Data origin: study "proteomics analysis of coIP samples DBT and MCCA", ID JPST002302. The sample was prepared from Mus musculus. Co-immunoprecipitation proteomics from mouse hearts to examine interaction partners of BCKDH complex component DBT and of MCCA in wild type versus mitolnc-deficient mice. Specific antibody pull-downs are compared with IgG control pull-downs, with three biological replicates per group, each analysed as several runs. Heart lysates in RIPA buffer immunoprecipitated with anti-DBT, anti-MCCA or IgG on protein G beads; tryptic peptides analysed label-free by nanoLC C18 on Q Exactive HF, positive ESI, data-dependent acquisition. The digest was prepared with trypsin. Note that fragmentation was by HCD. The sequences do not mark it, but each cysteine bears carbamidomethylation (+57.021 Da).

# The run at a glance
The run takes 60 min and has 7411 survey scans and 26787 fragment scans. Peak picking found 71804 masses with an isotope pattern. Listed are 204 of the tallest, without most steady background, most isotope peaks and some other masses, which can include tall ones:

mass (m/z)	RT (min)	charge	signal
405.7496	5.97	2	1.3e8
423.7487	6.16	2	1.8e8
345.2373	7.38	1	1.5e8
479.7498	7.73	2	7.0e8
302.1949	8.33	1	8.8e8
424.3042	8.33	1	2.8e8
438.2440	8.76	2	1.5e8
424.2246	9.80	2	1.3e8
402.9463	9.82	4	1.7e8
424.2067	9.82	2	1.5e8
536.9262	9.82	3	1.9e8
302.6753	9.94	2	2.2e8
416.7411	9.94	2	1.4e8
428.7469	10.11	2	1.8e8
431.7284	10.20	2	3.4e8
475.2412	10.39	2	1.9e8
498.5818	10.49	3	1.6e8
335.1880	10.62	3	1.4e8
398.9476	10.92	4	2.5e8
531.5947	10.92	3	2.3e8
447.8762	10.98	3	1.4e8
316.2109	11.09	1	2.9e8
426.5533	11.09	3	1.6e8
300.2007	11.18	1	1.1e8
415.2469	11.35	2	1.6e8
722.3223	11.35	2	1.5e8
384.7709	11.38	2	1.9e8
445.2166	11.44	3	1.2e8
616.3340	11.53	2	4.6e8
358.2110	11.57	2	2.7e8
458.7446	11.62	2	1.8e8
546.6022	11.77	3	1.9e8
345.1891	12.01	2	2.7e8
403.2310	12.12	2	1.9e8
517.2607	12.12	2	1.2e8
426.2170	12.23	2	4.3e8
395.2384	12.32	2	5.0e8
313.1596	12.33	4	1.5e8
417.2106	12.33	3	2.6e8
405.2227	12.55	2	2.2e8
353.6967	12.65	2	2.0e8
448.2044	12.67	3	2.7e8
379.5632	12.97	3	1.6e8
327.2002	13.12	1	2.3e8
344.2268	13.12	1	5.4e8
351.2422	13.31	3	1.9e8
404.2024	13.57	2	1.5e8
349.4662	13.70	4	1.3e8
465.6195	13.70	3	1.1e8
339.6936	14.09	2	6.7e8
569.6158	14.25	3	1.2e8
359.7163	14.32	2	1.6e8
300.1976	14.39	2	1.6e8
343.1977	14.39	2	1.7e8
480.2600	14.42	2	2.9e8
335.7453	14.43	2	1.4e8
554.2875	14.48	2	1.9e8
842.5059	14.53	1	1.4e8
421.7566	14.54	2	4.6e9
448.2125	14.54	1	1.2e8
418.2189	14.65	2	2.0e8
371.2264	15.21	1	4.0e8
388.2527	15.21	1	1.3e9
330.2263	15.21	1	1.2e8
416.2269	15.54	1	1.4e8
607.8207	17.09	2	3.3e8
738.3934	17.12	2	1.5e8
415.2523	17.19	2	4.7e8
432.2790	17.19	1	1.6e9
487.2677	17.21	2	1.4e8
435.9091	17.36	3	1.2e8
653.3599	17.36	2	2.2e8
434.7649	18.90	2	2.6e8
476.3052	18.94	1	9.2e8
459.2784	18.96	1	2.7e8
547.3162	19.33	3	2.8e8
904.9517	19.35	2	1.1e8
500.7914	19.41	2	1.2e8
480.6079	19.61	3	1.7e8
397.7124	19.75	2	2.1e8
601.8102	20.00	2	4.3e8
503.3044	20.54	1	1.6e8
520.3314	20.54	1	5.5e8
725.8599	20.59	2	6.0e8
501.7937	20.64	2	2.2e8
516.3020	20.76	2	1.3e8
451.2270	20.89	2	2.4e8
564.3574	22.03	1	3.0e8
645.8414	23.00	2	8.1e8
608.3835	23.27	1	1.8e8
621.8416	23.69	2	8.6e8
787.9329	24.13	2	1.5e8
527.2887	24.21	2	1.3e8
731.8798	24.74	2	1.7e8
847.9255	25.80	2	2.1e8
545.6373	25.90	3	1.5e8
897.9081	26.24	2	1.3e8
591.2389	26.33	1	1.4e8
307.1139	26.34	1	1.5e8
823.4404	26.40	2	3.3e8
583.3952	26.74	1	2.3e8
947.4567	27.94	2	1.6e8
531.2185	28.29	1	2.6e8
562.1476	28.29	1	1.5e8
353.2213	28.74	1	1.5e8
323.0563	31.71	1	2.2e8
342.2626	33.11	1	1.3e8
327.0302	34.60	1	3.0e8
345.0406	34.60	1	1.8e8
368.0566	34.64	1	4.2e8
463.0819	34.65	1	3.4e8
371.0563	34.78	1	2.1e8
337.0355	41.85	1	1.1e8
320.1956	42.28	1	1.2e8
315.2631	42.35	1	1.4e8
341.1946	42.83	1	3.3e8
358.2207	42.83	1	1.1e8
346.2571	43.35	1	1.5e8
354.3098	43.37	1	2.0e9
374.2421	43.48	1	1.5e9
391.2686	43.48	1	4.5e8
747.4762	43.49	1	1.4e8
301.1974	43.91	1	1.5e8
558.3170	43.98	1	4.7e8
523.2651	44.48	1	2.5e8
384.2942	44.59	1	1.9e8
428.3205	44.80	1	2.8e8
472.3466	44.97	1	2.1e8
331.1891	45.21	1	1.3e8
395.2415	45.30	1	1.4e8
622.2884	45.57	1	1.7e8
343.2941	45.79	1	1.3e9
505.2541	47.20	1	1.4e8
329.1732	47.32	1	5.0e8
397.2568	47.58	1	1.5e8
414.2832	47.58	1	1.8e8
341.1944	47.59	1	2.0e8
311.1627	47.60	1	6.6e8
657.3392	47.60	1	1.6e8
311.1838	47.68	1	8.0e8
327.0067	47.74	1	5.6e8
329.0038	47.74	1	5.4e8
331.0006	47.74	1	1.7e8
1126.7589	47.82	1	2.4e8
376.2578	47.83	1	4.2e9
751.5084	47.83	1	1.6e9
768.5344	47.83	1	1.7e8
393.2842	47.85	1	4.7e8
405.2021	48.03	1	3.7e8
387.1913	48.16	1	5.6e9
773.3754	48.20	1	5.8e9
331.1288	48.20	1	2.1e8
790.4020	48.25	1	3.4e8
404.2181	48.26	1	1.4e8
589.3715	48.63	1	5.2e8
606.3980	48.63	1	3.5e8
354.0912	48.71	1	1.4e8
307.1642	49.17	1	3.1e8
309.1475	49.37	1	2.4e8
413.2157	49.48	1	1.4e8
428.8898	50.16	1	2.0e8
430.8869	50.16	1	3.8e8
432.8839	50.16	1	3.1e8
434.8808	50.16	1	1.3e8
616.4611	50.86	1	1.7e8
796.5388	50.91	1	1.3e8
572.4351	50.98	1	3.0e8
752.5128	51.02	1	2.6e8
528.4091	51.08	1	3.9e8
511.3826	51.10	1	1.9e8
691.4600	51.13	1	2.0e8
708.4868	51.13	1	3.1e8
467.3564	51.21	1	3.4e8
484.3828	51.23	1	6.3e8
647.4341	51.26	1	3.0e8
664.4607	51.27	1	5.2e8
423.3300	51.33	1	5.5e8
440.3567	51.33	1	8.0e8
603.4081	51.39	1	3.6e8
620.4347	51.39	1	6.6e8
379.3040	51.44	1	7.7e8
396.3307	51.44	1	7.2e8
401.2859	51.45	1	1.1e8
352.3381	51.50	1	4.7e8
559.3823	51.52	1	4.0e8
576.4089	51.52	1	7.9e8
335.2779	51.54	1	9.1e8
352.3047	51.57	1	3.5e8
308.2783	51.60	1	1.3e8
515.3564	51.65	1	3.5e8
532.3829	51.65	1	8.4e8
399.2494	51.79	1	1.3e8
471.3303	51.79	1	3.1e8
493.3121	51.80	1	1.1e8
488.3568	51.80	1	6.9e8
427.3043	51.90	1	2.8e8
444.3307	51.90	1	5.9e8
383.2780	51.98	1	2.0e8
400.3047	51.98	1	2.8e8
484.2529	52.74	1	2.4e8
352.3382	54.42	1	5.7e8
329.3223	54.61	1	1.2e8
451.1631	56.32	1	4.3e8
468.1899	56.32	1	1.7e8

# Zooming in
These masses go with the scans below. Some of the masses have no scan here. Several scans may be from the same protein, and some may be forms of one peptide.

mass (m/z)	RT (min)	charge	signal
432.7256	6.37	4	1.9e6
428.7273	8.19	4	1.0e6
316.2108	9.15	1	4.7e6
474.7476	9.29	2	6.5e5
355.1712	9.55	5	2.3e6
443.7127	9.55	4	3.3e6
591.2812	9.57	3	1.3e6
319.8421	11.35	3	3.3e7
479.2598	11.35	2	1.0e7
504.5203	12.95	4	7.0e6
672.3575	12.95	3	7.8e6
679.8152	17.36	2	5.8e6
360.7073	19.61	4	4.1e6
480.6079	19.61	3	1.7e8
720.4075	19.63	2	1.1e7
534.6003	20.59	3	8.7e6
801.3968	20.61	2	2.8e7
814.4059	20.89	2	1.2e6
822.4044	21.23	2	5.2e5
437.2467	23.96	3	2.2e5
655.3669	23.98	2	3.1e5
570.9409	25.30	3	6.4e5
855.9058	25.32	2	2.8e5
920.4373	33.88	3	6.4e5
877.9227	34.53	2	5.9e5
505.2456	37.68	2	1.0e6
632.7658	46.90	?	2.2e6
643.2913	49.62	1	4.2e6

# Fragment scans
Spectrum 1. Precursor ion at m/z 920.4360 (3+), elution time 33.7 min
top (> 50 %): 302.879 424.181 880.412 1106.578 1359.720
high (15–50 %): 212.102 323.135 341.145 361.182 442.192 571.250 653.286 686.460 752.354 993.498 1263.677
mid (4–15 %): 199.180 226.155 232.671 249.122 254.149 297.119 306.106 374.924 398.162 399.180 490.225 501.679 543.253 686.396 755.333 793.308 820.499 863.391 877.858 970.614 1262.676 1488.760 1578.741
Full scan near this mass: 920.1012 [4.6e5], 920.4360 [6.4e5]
What it could be: no confident match

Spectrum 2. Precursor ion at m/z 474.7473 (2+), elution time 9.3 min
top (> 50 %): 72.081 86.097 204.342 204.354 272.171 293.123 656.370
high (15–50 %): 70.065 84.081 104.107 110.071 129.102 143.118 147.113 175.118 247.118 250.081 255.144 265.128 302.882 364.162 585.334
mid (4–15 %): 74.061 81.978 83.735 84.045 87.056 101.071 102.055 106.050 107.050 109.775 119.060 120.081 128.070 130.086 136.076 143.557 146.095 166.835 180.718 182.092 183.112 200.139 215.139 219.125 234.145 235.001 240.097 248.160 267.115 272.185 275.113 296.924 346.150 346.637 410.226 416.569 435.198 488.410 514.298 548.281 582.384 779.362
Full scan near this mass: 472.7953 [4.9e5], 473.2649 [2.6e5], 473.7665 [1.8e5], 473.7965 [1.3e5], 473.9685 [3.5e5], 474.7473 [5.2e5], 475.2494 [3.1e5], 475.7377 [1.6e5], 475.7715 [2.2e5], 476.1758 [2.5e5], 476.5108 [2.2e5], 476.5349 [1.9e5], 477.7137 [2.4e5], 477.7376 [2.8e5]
What it could be: unidentified

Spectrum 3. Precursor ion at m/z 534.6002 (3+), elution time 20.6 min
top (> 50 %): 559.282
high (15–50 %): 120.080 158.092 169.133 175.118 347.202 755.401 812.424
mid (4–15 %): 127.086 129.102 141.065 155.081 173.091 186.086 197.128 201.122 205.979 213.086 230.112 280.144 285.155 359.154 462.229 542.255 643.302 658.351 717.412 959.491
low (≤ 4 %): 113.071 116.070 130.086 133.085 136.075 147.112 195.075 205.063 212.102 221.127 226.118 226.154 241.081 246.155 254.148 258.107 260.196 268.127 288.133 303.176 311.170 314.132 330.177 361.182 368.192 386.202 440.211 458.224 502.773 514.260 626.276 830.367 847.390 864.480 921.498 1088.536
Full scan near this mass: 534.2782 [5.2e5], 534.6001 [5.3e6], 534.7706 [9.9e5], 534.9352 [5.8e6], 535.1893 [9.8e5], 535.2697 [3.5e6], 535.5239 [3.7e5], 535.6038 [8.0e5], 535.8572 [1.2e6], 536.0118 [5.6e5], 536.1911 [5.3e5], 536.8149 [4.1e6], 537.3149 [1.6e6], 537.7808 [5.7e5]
What it could be:
#1 NAVTQEFGPVPDTAR (confidence 99%)
Protein: Aconitate hydratase, mitochondrial (Aco2, Q99KI0)
Peak identities:
- imm. F, 120.080
- internal GP-CO, 127.086
- internal GP, 155.081
- a2, 158.092
- internal PV-CO, 169.133
- internal TA, 173.091
- y1, 175.118
- b2, 186.086
- internal PV, 197.128
- internal VT, 201.122
- internal TQ-H2O, 212.102
- internal PD, 213.086
- internal TQ, 230.112
- y2, 246.155
- internal GPV, 254.148
- internal QE, 258.107
- b3-NH3, 268.127
- y5(2+), 280.144
- b3, 285.155
- internal PDT, 314.132
- y3-NH3, 330.177
- y3, 347.202
- internal TQE, 359.154
- b4-H2O, 368.192
- b4, 386.202
- internal VTQE, 458.224
- y4, 462.229
- b5, 514.260
- y5-NH3, 542.255
- y5, 559.282
- b6-NH3, 626.276
- b6, 643.302
- y6, 658.351
- y7, 755.401
- y8, 812.424
- b8-NH3, 830.367
- b8, 847.390
- y9, 959.491
- y10, 1088.536

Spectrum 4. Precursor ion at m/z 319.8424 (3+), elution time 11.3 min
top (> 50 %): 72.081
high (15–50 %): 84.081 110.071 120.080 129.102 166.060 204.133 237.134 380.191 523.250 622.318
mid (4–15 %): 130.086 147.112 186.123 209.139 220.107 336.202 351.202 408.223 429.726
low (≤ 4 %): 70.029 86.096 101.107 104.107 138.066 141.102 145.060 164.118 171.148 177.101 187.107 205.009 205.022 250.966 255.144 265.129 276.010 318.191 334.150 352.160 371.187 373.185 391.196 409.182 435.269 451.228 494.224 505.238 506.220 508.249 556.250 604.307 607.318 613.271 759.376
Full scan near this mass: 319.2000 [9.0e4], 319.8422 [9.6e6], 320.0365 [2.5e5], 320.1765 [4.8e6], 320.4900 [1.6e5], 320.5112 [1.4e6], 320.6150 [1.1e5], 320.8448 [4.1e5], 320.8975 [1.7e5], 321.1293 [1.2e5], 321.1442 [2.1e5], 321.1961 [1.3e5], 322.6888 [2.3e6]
What it could be:
#1 VVHVN[Deamidated]GFGK (confidence 99%)
Protein: Dihydrolipoyl dehydrogenase, mitochondrial (Dld, O08749)
Peak identities:
- imm. V, 72.081
- imm. K-NH3, 84.081
- imm. K, 101.107
- imm. H, 110.071
- imm. F, 120.080
- y1-H2O, 129.102
- y1-NH3, 130.086
- y1, 147.112
- a2, 171.148
- y2-H2O, 186.123
- y2-NH3, 187.107
- y2, 204.133
- internal VH-CO, 209.139
- internal VH, 237.134
- b3-H2O, 318.191
- b3, 336.202
- y3, 351.202
- internal HVN[Deamidated], 352.160
- y7(2+), 380.191
- y4-NH3, 391.196
- y4, 408.223
- internal HVN[Deamidated]G, 409.182
- y8(2+), 429.726
- b4, 435.269
- internal VHVN[Deamidated], 451.228
- y5-NH3, 506.220
- y5, 523.250
- b6, 607.318
- y6, 622.318
- y7, 759.376

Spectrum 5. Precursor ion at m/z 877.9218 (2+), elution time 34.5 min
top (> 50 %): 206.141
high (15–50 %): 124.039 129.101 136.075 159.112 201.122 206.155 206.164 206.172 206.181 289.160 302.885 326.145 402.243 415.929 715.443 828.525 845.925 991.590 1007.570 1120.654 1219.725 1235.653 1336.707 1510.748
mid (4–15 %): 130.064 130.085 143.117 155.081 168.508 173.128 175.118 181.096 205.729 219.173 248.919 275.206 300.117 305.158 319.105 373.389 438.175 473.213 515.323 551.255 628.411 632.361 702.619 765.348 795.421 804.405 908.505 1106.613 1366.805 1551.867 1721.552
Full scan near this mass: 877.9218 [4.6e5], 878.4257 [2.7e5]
What it could be: unassigned

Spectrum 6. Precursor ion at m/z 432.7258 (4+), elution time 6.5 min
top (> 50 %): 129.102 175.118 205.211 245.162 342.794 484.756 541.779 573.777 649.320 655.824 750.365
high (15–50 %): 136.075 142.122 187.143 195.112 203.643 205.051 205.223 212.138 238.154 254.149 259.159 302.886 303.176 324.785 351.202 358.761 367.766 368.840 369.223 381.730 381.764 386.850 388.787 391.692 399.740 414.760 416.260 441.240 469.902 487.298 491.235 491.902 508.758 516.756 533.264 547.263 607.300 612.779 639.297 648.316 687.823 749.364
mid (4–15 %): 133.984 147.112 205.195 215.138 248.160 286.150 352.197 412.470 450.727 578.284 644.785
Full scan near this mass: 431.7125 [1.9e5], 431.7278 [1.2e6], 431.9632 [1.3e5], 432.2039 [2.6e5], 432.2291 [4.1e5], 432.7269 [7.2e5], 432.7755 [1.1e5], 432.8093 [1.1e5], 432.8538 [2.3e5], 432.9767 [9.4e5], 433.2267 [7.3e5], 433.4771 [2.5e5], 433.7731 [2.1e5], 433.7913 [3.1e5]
What it could be:
#1 KKPPMNSMR[Dimethyl]GGM[Oxidation]PPR (confidence 50%)
#2 KKPPMNSM[Oxidation]R[Dimethyl]GGMPPR (confidence 35%)
Protein: RNA-binding protein EWS (Ewsr1, Q61545)
Peak identities for the first candidate:
- b2(2+), 129.102
- y1, 175.118
- y3-NH3, 352.197
- y3, 369.223
- y9-CH4SO(2+), 484.756
- y13(3+), 491.235
- y9(2+), 516.756
- y10-CH4SO(2+), 541.779
- y10(2+), 573.777
- y11-CH4SO(2+), 607.300
- y11(2+), 639.297
- y12-CH4SO(2+), 655.824
- y12(2+), 687.823

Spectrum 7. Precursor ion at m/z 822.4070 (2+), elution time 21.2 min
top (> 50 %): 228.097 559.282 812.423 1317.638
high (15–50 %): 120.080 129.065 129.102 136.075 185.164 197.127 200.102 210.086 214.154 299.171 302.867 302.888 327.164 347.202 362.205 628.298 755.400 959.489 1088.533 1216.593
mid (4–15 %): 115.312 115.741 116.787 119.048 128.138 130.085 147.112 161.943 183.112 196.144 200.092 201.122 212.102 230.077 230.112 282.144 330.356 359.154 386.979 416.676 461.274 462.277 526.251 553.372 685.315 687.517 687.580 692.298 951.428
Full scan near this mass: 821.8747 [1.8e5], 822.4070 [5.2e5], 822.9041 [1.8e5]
Compared with scan 3, this peptide measures about 42.02 Da heavier. Shared peaks include scan 3's y3, y5, y7, y8, y9 and y10. Shifted by that mass: that scan's b6 to 685.315.
What it could be:
#1 [Acetyl]-NAVTQEFGPVPDTAR (confidence 80%)
Protein: Aconitate hydratase, mitochondrial (Aco2, Q99KI0), if the peptide is right
Peak identities:
- imm. F, 120.080
- a1, 129.065
- internal VT-H2O, 183.112
- internal PV, 197.127
- a2, 200.102
- internal VT, 201.122
- b2-H2O, 210.086
- internal TQ-H2O, 212.102
- b2, 228.097
- internal TQ, 230.112
- a3, 299.171
- b3, 327.164
- y3, 347.202
- internal TQE, 359.154
- y5, 559.282
- b6, 685.315
- y7, 755.400
- y8, 812.423
- y9, 959.489
- y10, 1088.533
- y11, 1216.593
- y12, 1317.638

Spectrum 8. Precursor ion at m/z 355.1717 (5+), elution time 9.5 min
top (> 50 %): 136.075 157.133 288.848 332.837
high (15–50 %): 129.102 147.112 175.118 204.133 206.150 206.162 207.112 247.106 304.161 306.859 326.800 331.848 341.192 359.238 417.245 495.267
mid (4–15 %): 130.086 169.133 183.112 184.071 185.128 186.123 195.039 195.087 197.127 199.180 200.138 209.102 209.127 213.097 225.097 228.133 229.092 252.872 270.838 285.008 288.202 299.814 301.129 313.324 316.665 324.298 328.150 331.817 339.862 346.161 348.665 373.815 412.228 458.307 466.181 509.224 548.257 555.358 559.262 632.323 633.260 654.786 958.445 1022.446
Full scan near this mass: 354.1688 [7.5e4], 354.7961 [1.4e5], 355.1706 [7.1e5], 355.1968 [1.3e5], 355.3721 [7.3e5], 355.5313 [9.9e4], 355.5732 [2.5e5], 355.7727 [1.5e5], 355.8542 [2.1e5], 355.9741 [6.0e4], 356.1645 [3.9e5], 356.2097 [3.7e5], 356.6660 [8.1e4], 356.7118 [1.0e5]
What it could be:
#1 ALLNNSHYYHM[Oxidation]AHGK (confidence 99%)
Protein: Dihydrolipoyl dehydrogenase, mitochondrial (Dld, O08749)
Peak identities:
- y1-H2O, 129.102
- y1-NH3, 130.086
- imm. Y, 136.075
- y1, 147.112
- a2, 157.133
- b2, 185.128
- y2-H2O, 186.123
- y2, 204.133
- y6-CH4SO(2+), 316.665
- y3, 341.192
- y6(2+), 348.665
- y4, 412.228
- y5-CH4SO, 495.267
- y5, 559.262
- y6-CH4SO, 632.323
- y8-CH4SO, 958.445
- y8, 1022.446

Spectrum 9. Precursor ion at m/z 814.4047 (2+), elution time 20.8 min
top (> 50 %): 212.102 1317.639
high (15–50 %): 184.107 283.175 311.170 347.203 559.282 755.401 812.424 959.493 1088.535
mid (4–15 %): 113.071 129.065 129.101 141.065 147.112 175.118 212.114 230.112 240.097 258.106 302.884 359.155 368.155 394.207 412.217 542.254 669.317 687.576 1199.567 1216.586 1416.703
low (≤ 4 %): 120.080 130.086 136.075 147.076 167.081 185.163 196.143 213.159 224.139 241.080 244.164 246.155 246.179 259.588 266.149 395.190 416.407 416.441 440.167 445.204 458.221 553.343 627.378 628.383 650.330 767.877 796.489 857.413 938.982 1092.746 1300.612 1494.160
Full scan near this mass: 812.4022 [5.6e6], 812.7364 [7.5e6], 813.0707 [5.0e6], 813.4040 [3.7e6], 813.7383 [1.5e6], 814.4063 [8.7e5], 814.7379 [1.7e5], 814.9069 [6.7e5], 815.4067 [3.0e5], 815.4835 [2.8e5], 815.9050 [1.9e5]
Relative to scan 3, this peptide measures about 26.02 Da heavier. Shared peaks include that scan's y1, y2, y3, y5, y7, y8, y9 and y10. Shifted by that mass: that scan's b2 to 212.102, b3 to 311.170, b4 to 412.217, b6 to 669.317.
What it could be:
#1 [Delta:H(2)C(2)]-NAVTQEFGPVPDTAR (confidence 90%)
Protein: Aconitate hydratase, mitochondrial (Aco2, Q99KI0)
Peak identities:
- a1, 113.071
- imm. F, 120.080
- b1, 141.065
- y1, 175.118
- a2, 184.107
- b2, 212.102
- internal TQ, 230.112
- internal QE-H2O, 240.097
- y2, 246.155
- internal QE, 258.106
- a3, 283.175
- b3, 311.170
- y3, 347.203
- internal TQE, 359.155
- b4-H2O, 394.207
- b4-NH3, 395.190
- b4, 412.217
- y4-NH3, 445.204
- internal VTQE, 458.221
- y5-NH3, 542.254
- y5, 559.282
- b6, 669.317
- y7, 755.401
- y8, 812.424
- y9, 959.493
- y10, 1088.535
- y11-NH3, 1199.567
- y11, 1216.586
- y12-NH3, 1300.612
- y12, 1317.639
- y13, 1416.703

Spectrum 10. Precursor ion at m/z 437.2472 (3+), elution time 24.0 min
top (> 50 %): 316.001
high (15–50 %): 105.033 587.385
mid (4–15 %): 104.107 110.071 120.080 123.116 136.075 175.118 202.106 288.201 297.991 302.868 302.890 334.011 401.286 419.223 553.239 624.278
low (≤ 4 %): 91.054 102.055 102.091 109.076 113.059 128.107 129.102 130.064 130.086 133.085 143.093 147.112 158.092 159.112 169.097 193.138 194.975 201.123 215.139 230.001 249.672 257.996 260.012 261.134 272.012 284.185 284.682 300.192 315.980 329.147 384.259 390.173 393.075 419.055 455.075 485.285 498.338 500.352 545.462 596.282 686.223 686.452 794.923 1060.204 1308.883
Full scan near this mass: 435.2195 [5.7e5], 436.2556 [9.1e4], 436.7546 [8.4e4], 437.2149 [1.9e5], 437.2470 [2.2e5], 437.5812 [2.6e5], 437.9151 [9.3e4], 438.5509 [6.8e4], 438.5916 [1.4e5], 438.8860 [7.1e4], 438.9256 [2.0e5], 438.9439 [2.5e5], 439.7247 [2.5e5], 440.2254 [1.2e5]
What it could be:
#1 [Delta:H(2)C(2)]-HPEYAVSVLLR (confidence 85%)
Protein: Albumin (ALB, P02769, Bos taurus), a common contaminant
Peak identities:
- imm. E, 102.055
- imm. H, 110.071
- imm. Y, 136.075
- y1-NH3, 158.092
- y1, 175.118
- b2, 261.134
- y2, 288.201
- internal SVL, 300.192
- y3-NH3, 384.259
- b3, 390.173
- y3, 401.286
- y4, 500.352
- b4, 553.239
- y5, 587.385
- a5, 596.282
- b5, 624.278
- y6, 686.452

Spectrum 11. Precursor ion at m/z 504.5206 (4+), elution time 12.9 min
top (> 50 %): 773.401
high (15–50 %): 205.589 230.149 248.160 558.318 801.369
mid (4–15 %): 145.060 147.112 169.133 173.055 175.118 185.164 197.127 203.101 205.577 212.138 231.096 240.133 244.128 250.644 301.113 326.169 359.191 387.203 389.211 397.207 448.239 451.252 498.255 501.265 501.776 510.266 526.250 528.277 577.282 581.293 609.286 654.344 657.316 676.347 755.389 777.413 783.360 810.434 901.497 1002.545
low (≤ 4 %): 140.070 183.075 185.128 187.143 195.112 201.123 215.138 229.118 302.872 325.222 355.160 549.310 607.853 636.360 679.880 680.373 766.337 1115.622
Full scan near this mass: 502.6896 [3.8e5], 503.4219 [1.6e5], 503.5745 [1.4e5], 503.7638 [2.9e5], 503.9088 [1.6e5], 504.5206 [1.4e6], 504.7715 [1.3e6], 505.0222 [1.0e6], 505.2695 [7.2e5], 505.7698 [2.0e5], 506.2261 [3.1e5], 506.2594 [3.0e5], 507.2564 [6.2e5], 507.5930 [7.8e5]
What it could be:
#1 DGQKVESGVLTKPVEAETK (confidence 99%)
Peak identities:
- a2, 145.060
- y1, 147.112
- internal PV-CO, 169.133
- b2, 173.055
- internal LT-CO, 187.143
- internal PV, 197.127
- internal VE-CO, 201.123
- internal ET-CO, 203.101
- internal LT, 215.138
- internal VE, 229.118
- y2-H2O, 230.149
- internal ET, 231.096
- internal SGV, 244.128
- y2, 248.160
- b3, 301.113
- internal KPV, 325.222
- internal PVE, 326.169
- y3-H2O, 359.191
- y7(2+), 387.203
- internal PVEA, 397.207
- y4, 448.239
- y8(2+), 451.252
- b10-H2O(2+), 498.255
- y9(2+), 501.776
- b5-H2O, 510.266
- internal PVEAE, 526.250
- b5, 528.277
- y10-H2O(2+), 549.310
- y10(2+), 558.318
- y5, 577.282
- y11(2+), 607.853
- y12(2+), 636.360
- b6, 657.316
- y6, 676.347
- y13(2+), 679.880
- y7-H2O, 755.389
- y7, 773.401
- b8-H2O, 783.360
- b8, 801.369
- y8, 901.497
- y9, 1002.545
- y10, 1115.622

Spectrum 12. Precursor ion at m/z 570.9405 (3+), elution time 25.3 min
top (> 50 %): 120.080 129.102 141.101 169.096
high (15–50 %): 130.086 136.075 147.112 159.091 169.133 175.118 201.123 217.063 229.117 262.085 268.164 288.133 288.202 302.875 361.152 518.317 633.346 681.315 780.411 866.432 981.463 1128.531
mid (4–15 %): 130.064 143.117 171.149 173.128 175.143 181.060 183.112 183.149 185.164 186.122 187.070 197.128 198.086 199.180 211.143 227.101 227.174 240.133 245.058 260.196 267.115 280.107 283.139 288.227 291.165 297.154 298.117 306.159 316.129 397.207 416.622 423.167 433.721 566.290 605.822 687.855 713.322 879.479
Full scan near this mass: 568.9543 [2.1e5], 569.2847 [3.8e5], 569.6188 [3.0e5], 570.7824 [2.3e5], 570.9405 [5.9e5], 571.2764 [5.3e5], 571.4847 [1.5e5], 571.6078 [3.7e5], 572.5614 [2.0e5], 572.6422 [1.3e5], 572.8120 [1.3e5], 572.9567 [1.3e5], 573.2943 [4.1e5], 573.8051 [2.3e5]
What it could be:
#1 [Delta:H(2)C(2)]-AAVEWFDGKDFQGSK (confidence 85%)
Protein: RNA-binding protein EWS (Ewsr1, Q61545)
Peak identities:
- imm. F, 120.080
- y1-H2O, 129.102
- y1-NH3, 130.086
- a2, 141.101
- y1, 147.112
- imm. W, 159.091
- b2, 169.096
- internal GK, 186.122
- internal VE-CO, 201.123
- internal VE, 229.117
- b3, 268.164
- internal EW-CO, 288.133
- y3, 291.165
- internal EW-H2O, 298.117
- internal EW, 316.129
- b4, 397.207
- y8(2+), 433.721
- y5, 566.290
- y6, 681.315
- y12-H2O(2+), 713.322
- y8, 866.432
- y9, 981.463
- y10, 1128.531

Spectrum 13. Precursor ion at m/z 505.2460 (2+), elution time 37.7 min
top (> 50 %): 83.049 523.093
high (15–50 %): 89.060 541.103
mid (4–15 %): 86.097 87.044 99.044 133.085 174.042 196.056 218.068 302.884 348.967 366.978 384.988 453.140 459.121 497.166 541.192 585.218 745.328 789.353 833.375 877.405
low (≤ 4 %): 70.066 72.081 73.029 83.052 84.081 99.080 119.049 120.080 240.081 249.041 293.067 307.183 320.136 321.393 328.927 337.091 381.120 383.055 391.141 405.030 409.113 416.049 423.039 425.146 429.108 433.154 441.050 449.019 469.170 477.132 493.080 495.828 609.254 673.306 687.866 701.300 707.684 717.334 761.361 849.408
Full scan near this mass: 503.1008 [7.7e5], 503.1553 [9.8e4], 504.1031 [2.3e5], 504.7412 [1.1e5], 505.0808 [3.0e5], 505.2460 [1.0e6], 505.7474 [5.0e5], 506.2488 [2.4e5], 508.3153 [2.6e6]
What it could be: no peptide assigned

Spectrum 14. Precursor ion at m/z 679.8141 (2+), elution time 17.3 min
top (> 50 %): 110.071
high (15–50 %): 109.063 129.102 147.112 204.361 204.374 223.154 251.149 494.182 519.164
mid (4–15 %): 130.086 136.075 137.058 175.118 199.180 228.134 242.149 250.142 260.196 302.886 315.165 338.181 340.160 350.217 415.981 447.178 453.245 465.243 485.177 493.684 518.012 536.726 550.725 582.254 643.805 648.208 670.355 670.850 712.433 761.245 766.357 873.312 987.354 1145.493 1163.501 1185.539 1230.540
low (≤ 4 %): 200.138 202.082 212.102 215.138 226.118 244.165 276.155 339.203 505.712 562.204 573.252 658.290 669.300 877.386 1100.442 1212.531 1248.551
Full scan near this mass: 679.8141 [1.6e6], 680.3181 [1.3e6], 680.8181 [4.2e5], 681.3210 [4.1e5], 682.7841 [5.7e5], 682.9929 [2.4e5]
What it could be:
#1 HLVDEPQNLIK plus an iron(III) ion in place of three protons (+52.911 Da), site not determined (confidence 75%)
Protein: Albumin (ALB, P02769, Bos taurus), a common contaminant, if the peptide is right
Peak identities:
- imm. H, 110.071
- y1-H2O, 129.102
- y1-NH3, 130.086
- y1, 147.112
- a2, 223.154
- b2, 251.149
- y2, 260.196
- internal PQN, 340.160
- b3, 350.217
- internal PQNL, 453.245
- b4, 465.243
- y6, 712.433

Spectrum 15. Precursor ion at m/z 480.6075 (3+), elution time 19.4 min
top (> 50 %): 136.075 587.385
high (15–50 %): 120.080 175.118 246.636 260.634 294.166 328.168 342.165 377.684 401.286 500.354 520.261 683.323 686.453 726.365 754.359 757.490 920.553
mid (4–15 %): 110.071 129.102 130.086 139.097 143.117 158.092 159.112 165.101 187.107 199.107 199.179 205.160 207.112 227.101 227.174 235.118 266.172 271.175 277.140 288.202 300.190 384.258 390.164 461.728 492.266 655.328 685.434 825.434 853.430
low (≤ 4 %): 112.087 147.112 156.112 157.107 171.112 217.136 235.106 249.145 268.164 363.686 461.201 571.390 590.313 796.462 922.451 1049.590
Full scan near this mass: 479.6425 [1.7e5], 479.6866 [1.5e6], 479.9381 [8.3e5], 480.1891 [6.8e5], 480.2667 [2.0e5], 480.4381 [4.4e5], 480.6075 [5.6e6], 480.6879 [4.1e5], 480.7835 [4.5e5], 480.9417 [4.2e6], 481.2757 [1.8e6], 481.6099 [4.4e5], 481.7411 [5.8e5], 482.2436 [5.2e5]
Against scan 10, this peptide measures about 130.08 Da heavier. Shared peaks include that scan's y1, y2, y3, y4, y5 and y6. Shifted by that mass: scan 10's b3 to 520.261 (b4 here), b4 to 683.323 (b5 here), b5 to 754.359 (b6 here).
What it could be:
#1 RHPEYAVSVLLR (confidence 99%)
Protein: Albumin (ALB, P02769, Bos taurus), a common contaminant
Peak identities:
- imm. H, 110.071
- imm. R-NH3, 112.087
- imm. Y, 136.075
- internal AV-CO, 143.117
- y1-H2O, 157.107
- y1-NH3, 158.092
- internal AV, 171.112
- y1, 175.118
- b3-H2O(2+), 187.107
- internal PE-CO, 199.107
- internal LL-CO, 199.179
- internal YA-CO, 207.112
- internal PE, 227.101
- internal LL, 227.174
- internal YA, 235.106
- internal HP, 235.118
- b4(2+), 260.634
- a2, 266.172
- y2-NH3, 271.175
- b2-NH3, 277.140
- y2, 288.202
- b2, 294.166
- internal SVL, 300.190
- b5(2+), 342.165
- b6(2+), 377.684
- y3-NH3, 384.258
- internal PEY, 390.164
- y3, 401.286
- internal PEYA, 461.201
- b8-H2O(2+), 461.728
- a4, 492.266
- y4, 500.354
- b4, 520.261
- y5, 587.385
- a5, 655.328
- b5, 683.323
- y6, 686.453
- a6, 726.365
- b6, 754.359
- y7, 757.490
- a7, 825.434
- b7, 853.430
- y8, 920.553
- b8-H2O, 922.451
- y9, 1049.590

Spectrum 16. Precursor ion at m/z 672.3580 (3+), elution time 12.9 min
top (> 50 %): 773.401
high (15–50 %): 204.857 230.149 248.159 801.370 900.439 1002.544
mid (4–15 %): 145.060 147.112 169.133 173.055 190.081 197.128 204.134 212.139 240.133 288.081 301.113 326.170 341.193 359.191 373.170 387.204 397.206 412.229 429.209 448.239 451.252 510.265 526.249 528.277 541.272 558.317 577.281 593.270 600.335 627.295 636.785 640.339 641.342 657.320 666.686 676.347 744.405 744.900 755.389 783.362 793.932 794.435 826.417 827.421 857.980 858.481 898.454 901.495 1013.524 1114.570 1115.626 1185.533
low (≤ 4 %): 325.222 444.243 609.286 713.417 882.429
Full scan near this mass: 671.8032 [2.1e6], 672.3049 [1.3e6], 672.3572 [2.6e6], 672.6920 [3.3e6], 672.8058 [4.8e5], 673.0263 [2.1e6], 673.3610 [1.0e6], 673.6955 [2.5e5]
The same neutral mass as scan 11, in a different charge state and at about the same time. Shared peaks include scan 11's y6, y7, y7(2+), y8, y8(2+), y9, y10 and y10(2+).
What it could be:
#1 DGQKVESGVLTKPVEAETK (confidence 99%)
Peak identities:
- a2, 145.060
- y1, 147.112
- internal PV-CO, 169.133
- b2, 173.055
- internal PV, 197.128
- y2-H2O, 230.149
- y2, 248.159
- b3, 301.113
- internal KPV, 325.222
- internal PVE, 326.170
- y3-H2O, 359.191
- internal VESG, 373.170
- y7(2+), 387.204
- internal PVEA, 397.206
- b4, 429.209
- internal KVES, 444.243
- y4, 448.239
- y8(2+), 451.252
- b5-H2O, 510.265
- internal PVEAE, 526.249
- b5, 528.277
- y10(2+), 558.317
- y5, 577.281
- internal PVEAET, 627.295
- b6, 657.320
- precursor-NH3(3+), 666.686
- y6, 676.347
- y14(2+), 744.405
- y7-H2O, 755.389
- y7, 773.401
- b8-H2O, 783.362
- y15(2+), 793.932
- y15(2+) isotope, 794.435
- b8, 801.370
- y16(2+), 857.980
- y16(2+) isotope, 858.481
- b9-H2O, 882.429
- b9, 900.439
- y8, 901.495
- y9, 1002.544
- b10, 1013.524
- b11, 1114.570
- y10, 1115.626

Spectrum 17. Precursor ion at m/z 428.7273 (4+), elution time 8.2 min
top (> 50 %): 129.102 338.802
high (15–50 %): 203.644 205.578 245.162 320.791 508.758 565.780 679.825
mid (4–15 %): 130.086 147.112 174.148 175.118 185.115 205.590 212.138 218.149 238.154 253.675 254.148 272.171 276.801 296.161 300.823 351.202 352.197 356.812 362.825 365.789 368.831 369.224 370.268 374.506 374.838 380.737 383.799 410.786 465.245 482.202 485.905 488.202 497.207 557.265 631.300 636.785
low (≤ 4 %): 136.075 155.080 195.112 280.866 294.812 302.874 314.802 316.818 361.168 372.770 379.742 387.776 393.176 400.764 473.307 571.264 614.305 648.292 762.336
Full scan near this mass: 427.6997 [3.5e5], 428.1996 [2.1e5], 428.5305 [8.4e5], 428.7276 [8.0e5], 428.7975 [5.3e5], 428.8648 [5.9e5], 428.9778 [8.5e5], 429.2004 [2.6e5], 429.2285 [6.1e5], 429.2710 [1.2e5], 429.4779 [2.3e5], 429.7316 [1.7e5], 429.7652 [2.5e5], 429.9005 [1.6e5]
What it could be:
#1 KKPPMNSMR[Dimethyl]GGMPPR (confidence 85%)
Protein: RNA-binding protein EWS (Ewsr1, Q61545)
Peak identities:
- b2(2+), 129.102
- y1, 175.118
- y3(2+), 185.115
- y2, 272.171
- y3-NH3, 352.197
- y3, 369.224
- y8(2+), 465.245
- y13(3+), 485.905
- y9(2+), 508.758
- y10-NH3(2+), 557.265
- y10(2+), 565.780
- y6, 614.305
- y11(2+), 631.300
- y12(2+), 679.825

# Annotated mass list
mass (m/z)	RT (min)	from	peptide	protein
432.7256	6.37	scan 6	KKPPMNSMR[Dimethyl]GGM[Oxidation]PPR (site uncertain)	Ewsr1
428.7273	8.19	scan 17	KKPPMNSMR[Dimethyl]GGMPPR	Ewsr1
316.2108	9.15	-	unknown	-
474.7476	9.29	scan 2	unknown	-
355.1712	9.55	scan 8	ALLNNSHYYHM[Oxidation]AHGK	Dld
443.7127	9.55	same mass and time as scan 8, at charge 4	ALLNNSHYYHM[Oxidation]AHGK	Dld
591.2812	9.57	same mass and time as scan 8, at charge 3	ALLNNSHYYHM[Oxidation]AHGK	Dld
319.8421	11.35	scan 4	VVHVN[Deamidated]GFGK	Dld
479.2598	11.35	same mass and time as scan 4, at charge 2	VVHVN[Deamidated]GFGK	Dld
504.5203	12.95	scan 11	DGQKVESGVLTKPVEAETK	-
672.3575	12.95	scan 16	DGQKVESGVLTKPVEAETK	-
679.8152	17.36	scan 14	HLVDEPQNLIK with an iron(III) ion in place of three protons (+52.911 Da) (unlocalised) (uncertain)	ALB of Bos taurus, a contaminant, if the peptide is right
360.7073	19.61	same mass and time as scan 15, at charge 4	RHPEYAVSVLLR	ALB of Bos taurus, a contaminant
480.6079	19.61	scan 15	RHPEYAVSVLLR	ALB of Bos taurus, a contaminant
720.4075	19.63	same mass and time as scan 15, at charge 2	RHPEYAVSVLLR	ALB of Bos taurus, a contaminant
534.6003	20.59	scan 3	NAVTQEFGPVPDTAR	Aco2
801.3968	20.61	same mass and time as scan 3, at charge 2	NAVTQEFGPVPDTAR	Aco2
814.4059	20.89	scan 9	[Delta:H(2)C(2)]-NAVTQEFGPVPDTAR	Aco2
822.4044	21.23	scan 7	[Acetyl]-NAVTQEFGPVPDTAR (uncertain)	Aco2, if the peptide is right
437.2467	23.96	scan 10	[Delta:H(2)C(2)]-HPEYAVSVLLR	ALB of Bos taurus, a contaminant
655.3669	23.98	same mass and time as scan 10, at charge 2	[Delta:H(2)C(2)]-HPEYAVSVLLR	ALB of Bos taurus, a contaminant
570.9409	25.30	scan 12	[Delta:H(2)C(2)]-AAVEWFDGKDFQGSK	Ewsr1
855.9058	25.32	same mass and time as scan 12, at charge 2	[Delta:H(2)C(2)]-AAVEWFDGKDFQGSK	Ewsr1
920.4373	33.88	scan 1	unknown	-
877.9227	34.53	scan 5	unknown	-
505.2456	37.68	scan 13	unknown	-
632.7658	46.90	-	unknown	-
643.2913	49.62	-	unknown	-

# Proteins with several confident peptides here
- Scans 4 and 8: 2 peptides of Dihydrolipoyl dehydrogenase, mitochondrial (Dld, O08749). These scans cover residues 90-104 and 147-155 of its 509 residues.
- Scans 6, 12 and 17: 2 peptides of RNA-binding protein EWS (Ewsr1, Q61545). These scans cover residues 424-438 and 446-460 of its 655 residues.
- Scans 10 and 15: 2 peptides of Albumin (ALB, P02769, Bos taurus), a common contaminant. These scans cover residues 360-371 of its 607 residues. Scan 14 may belong here too.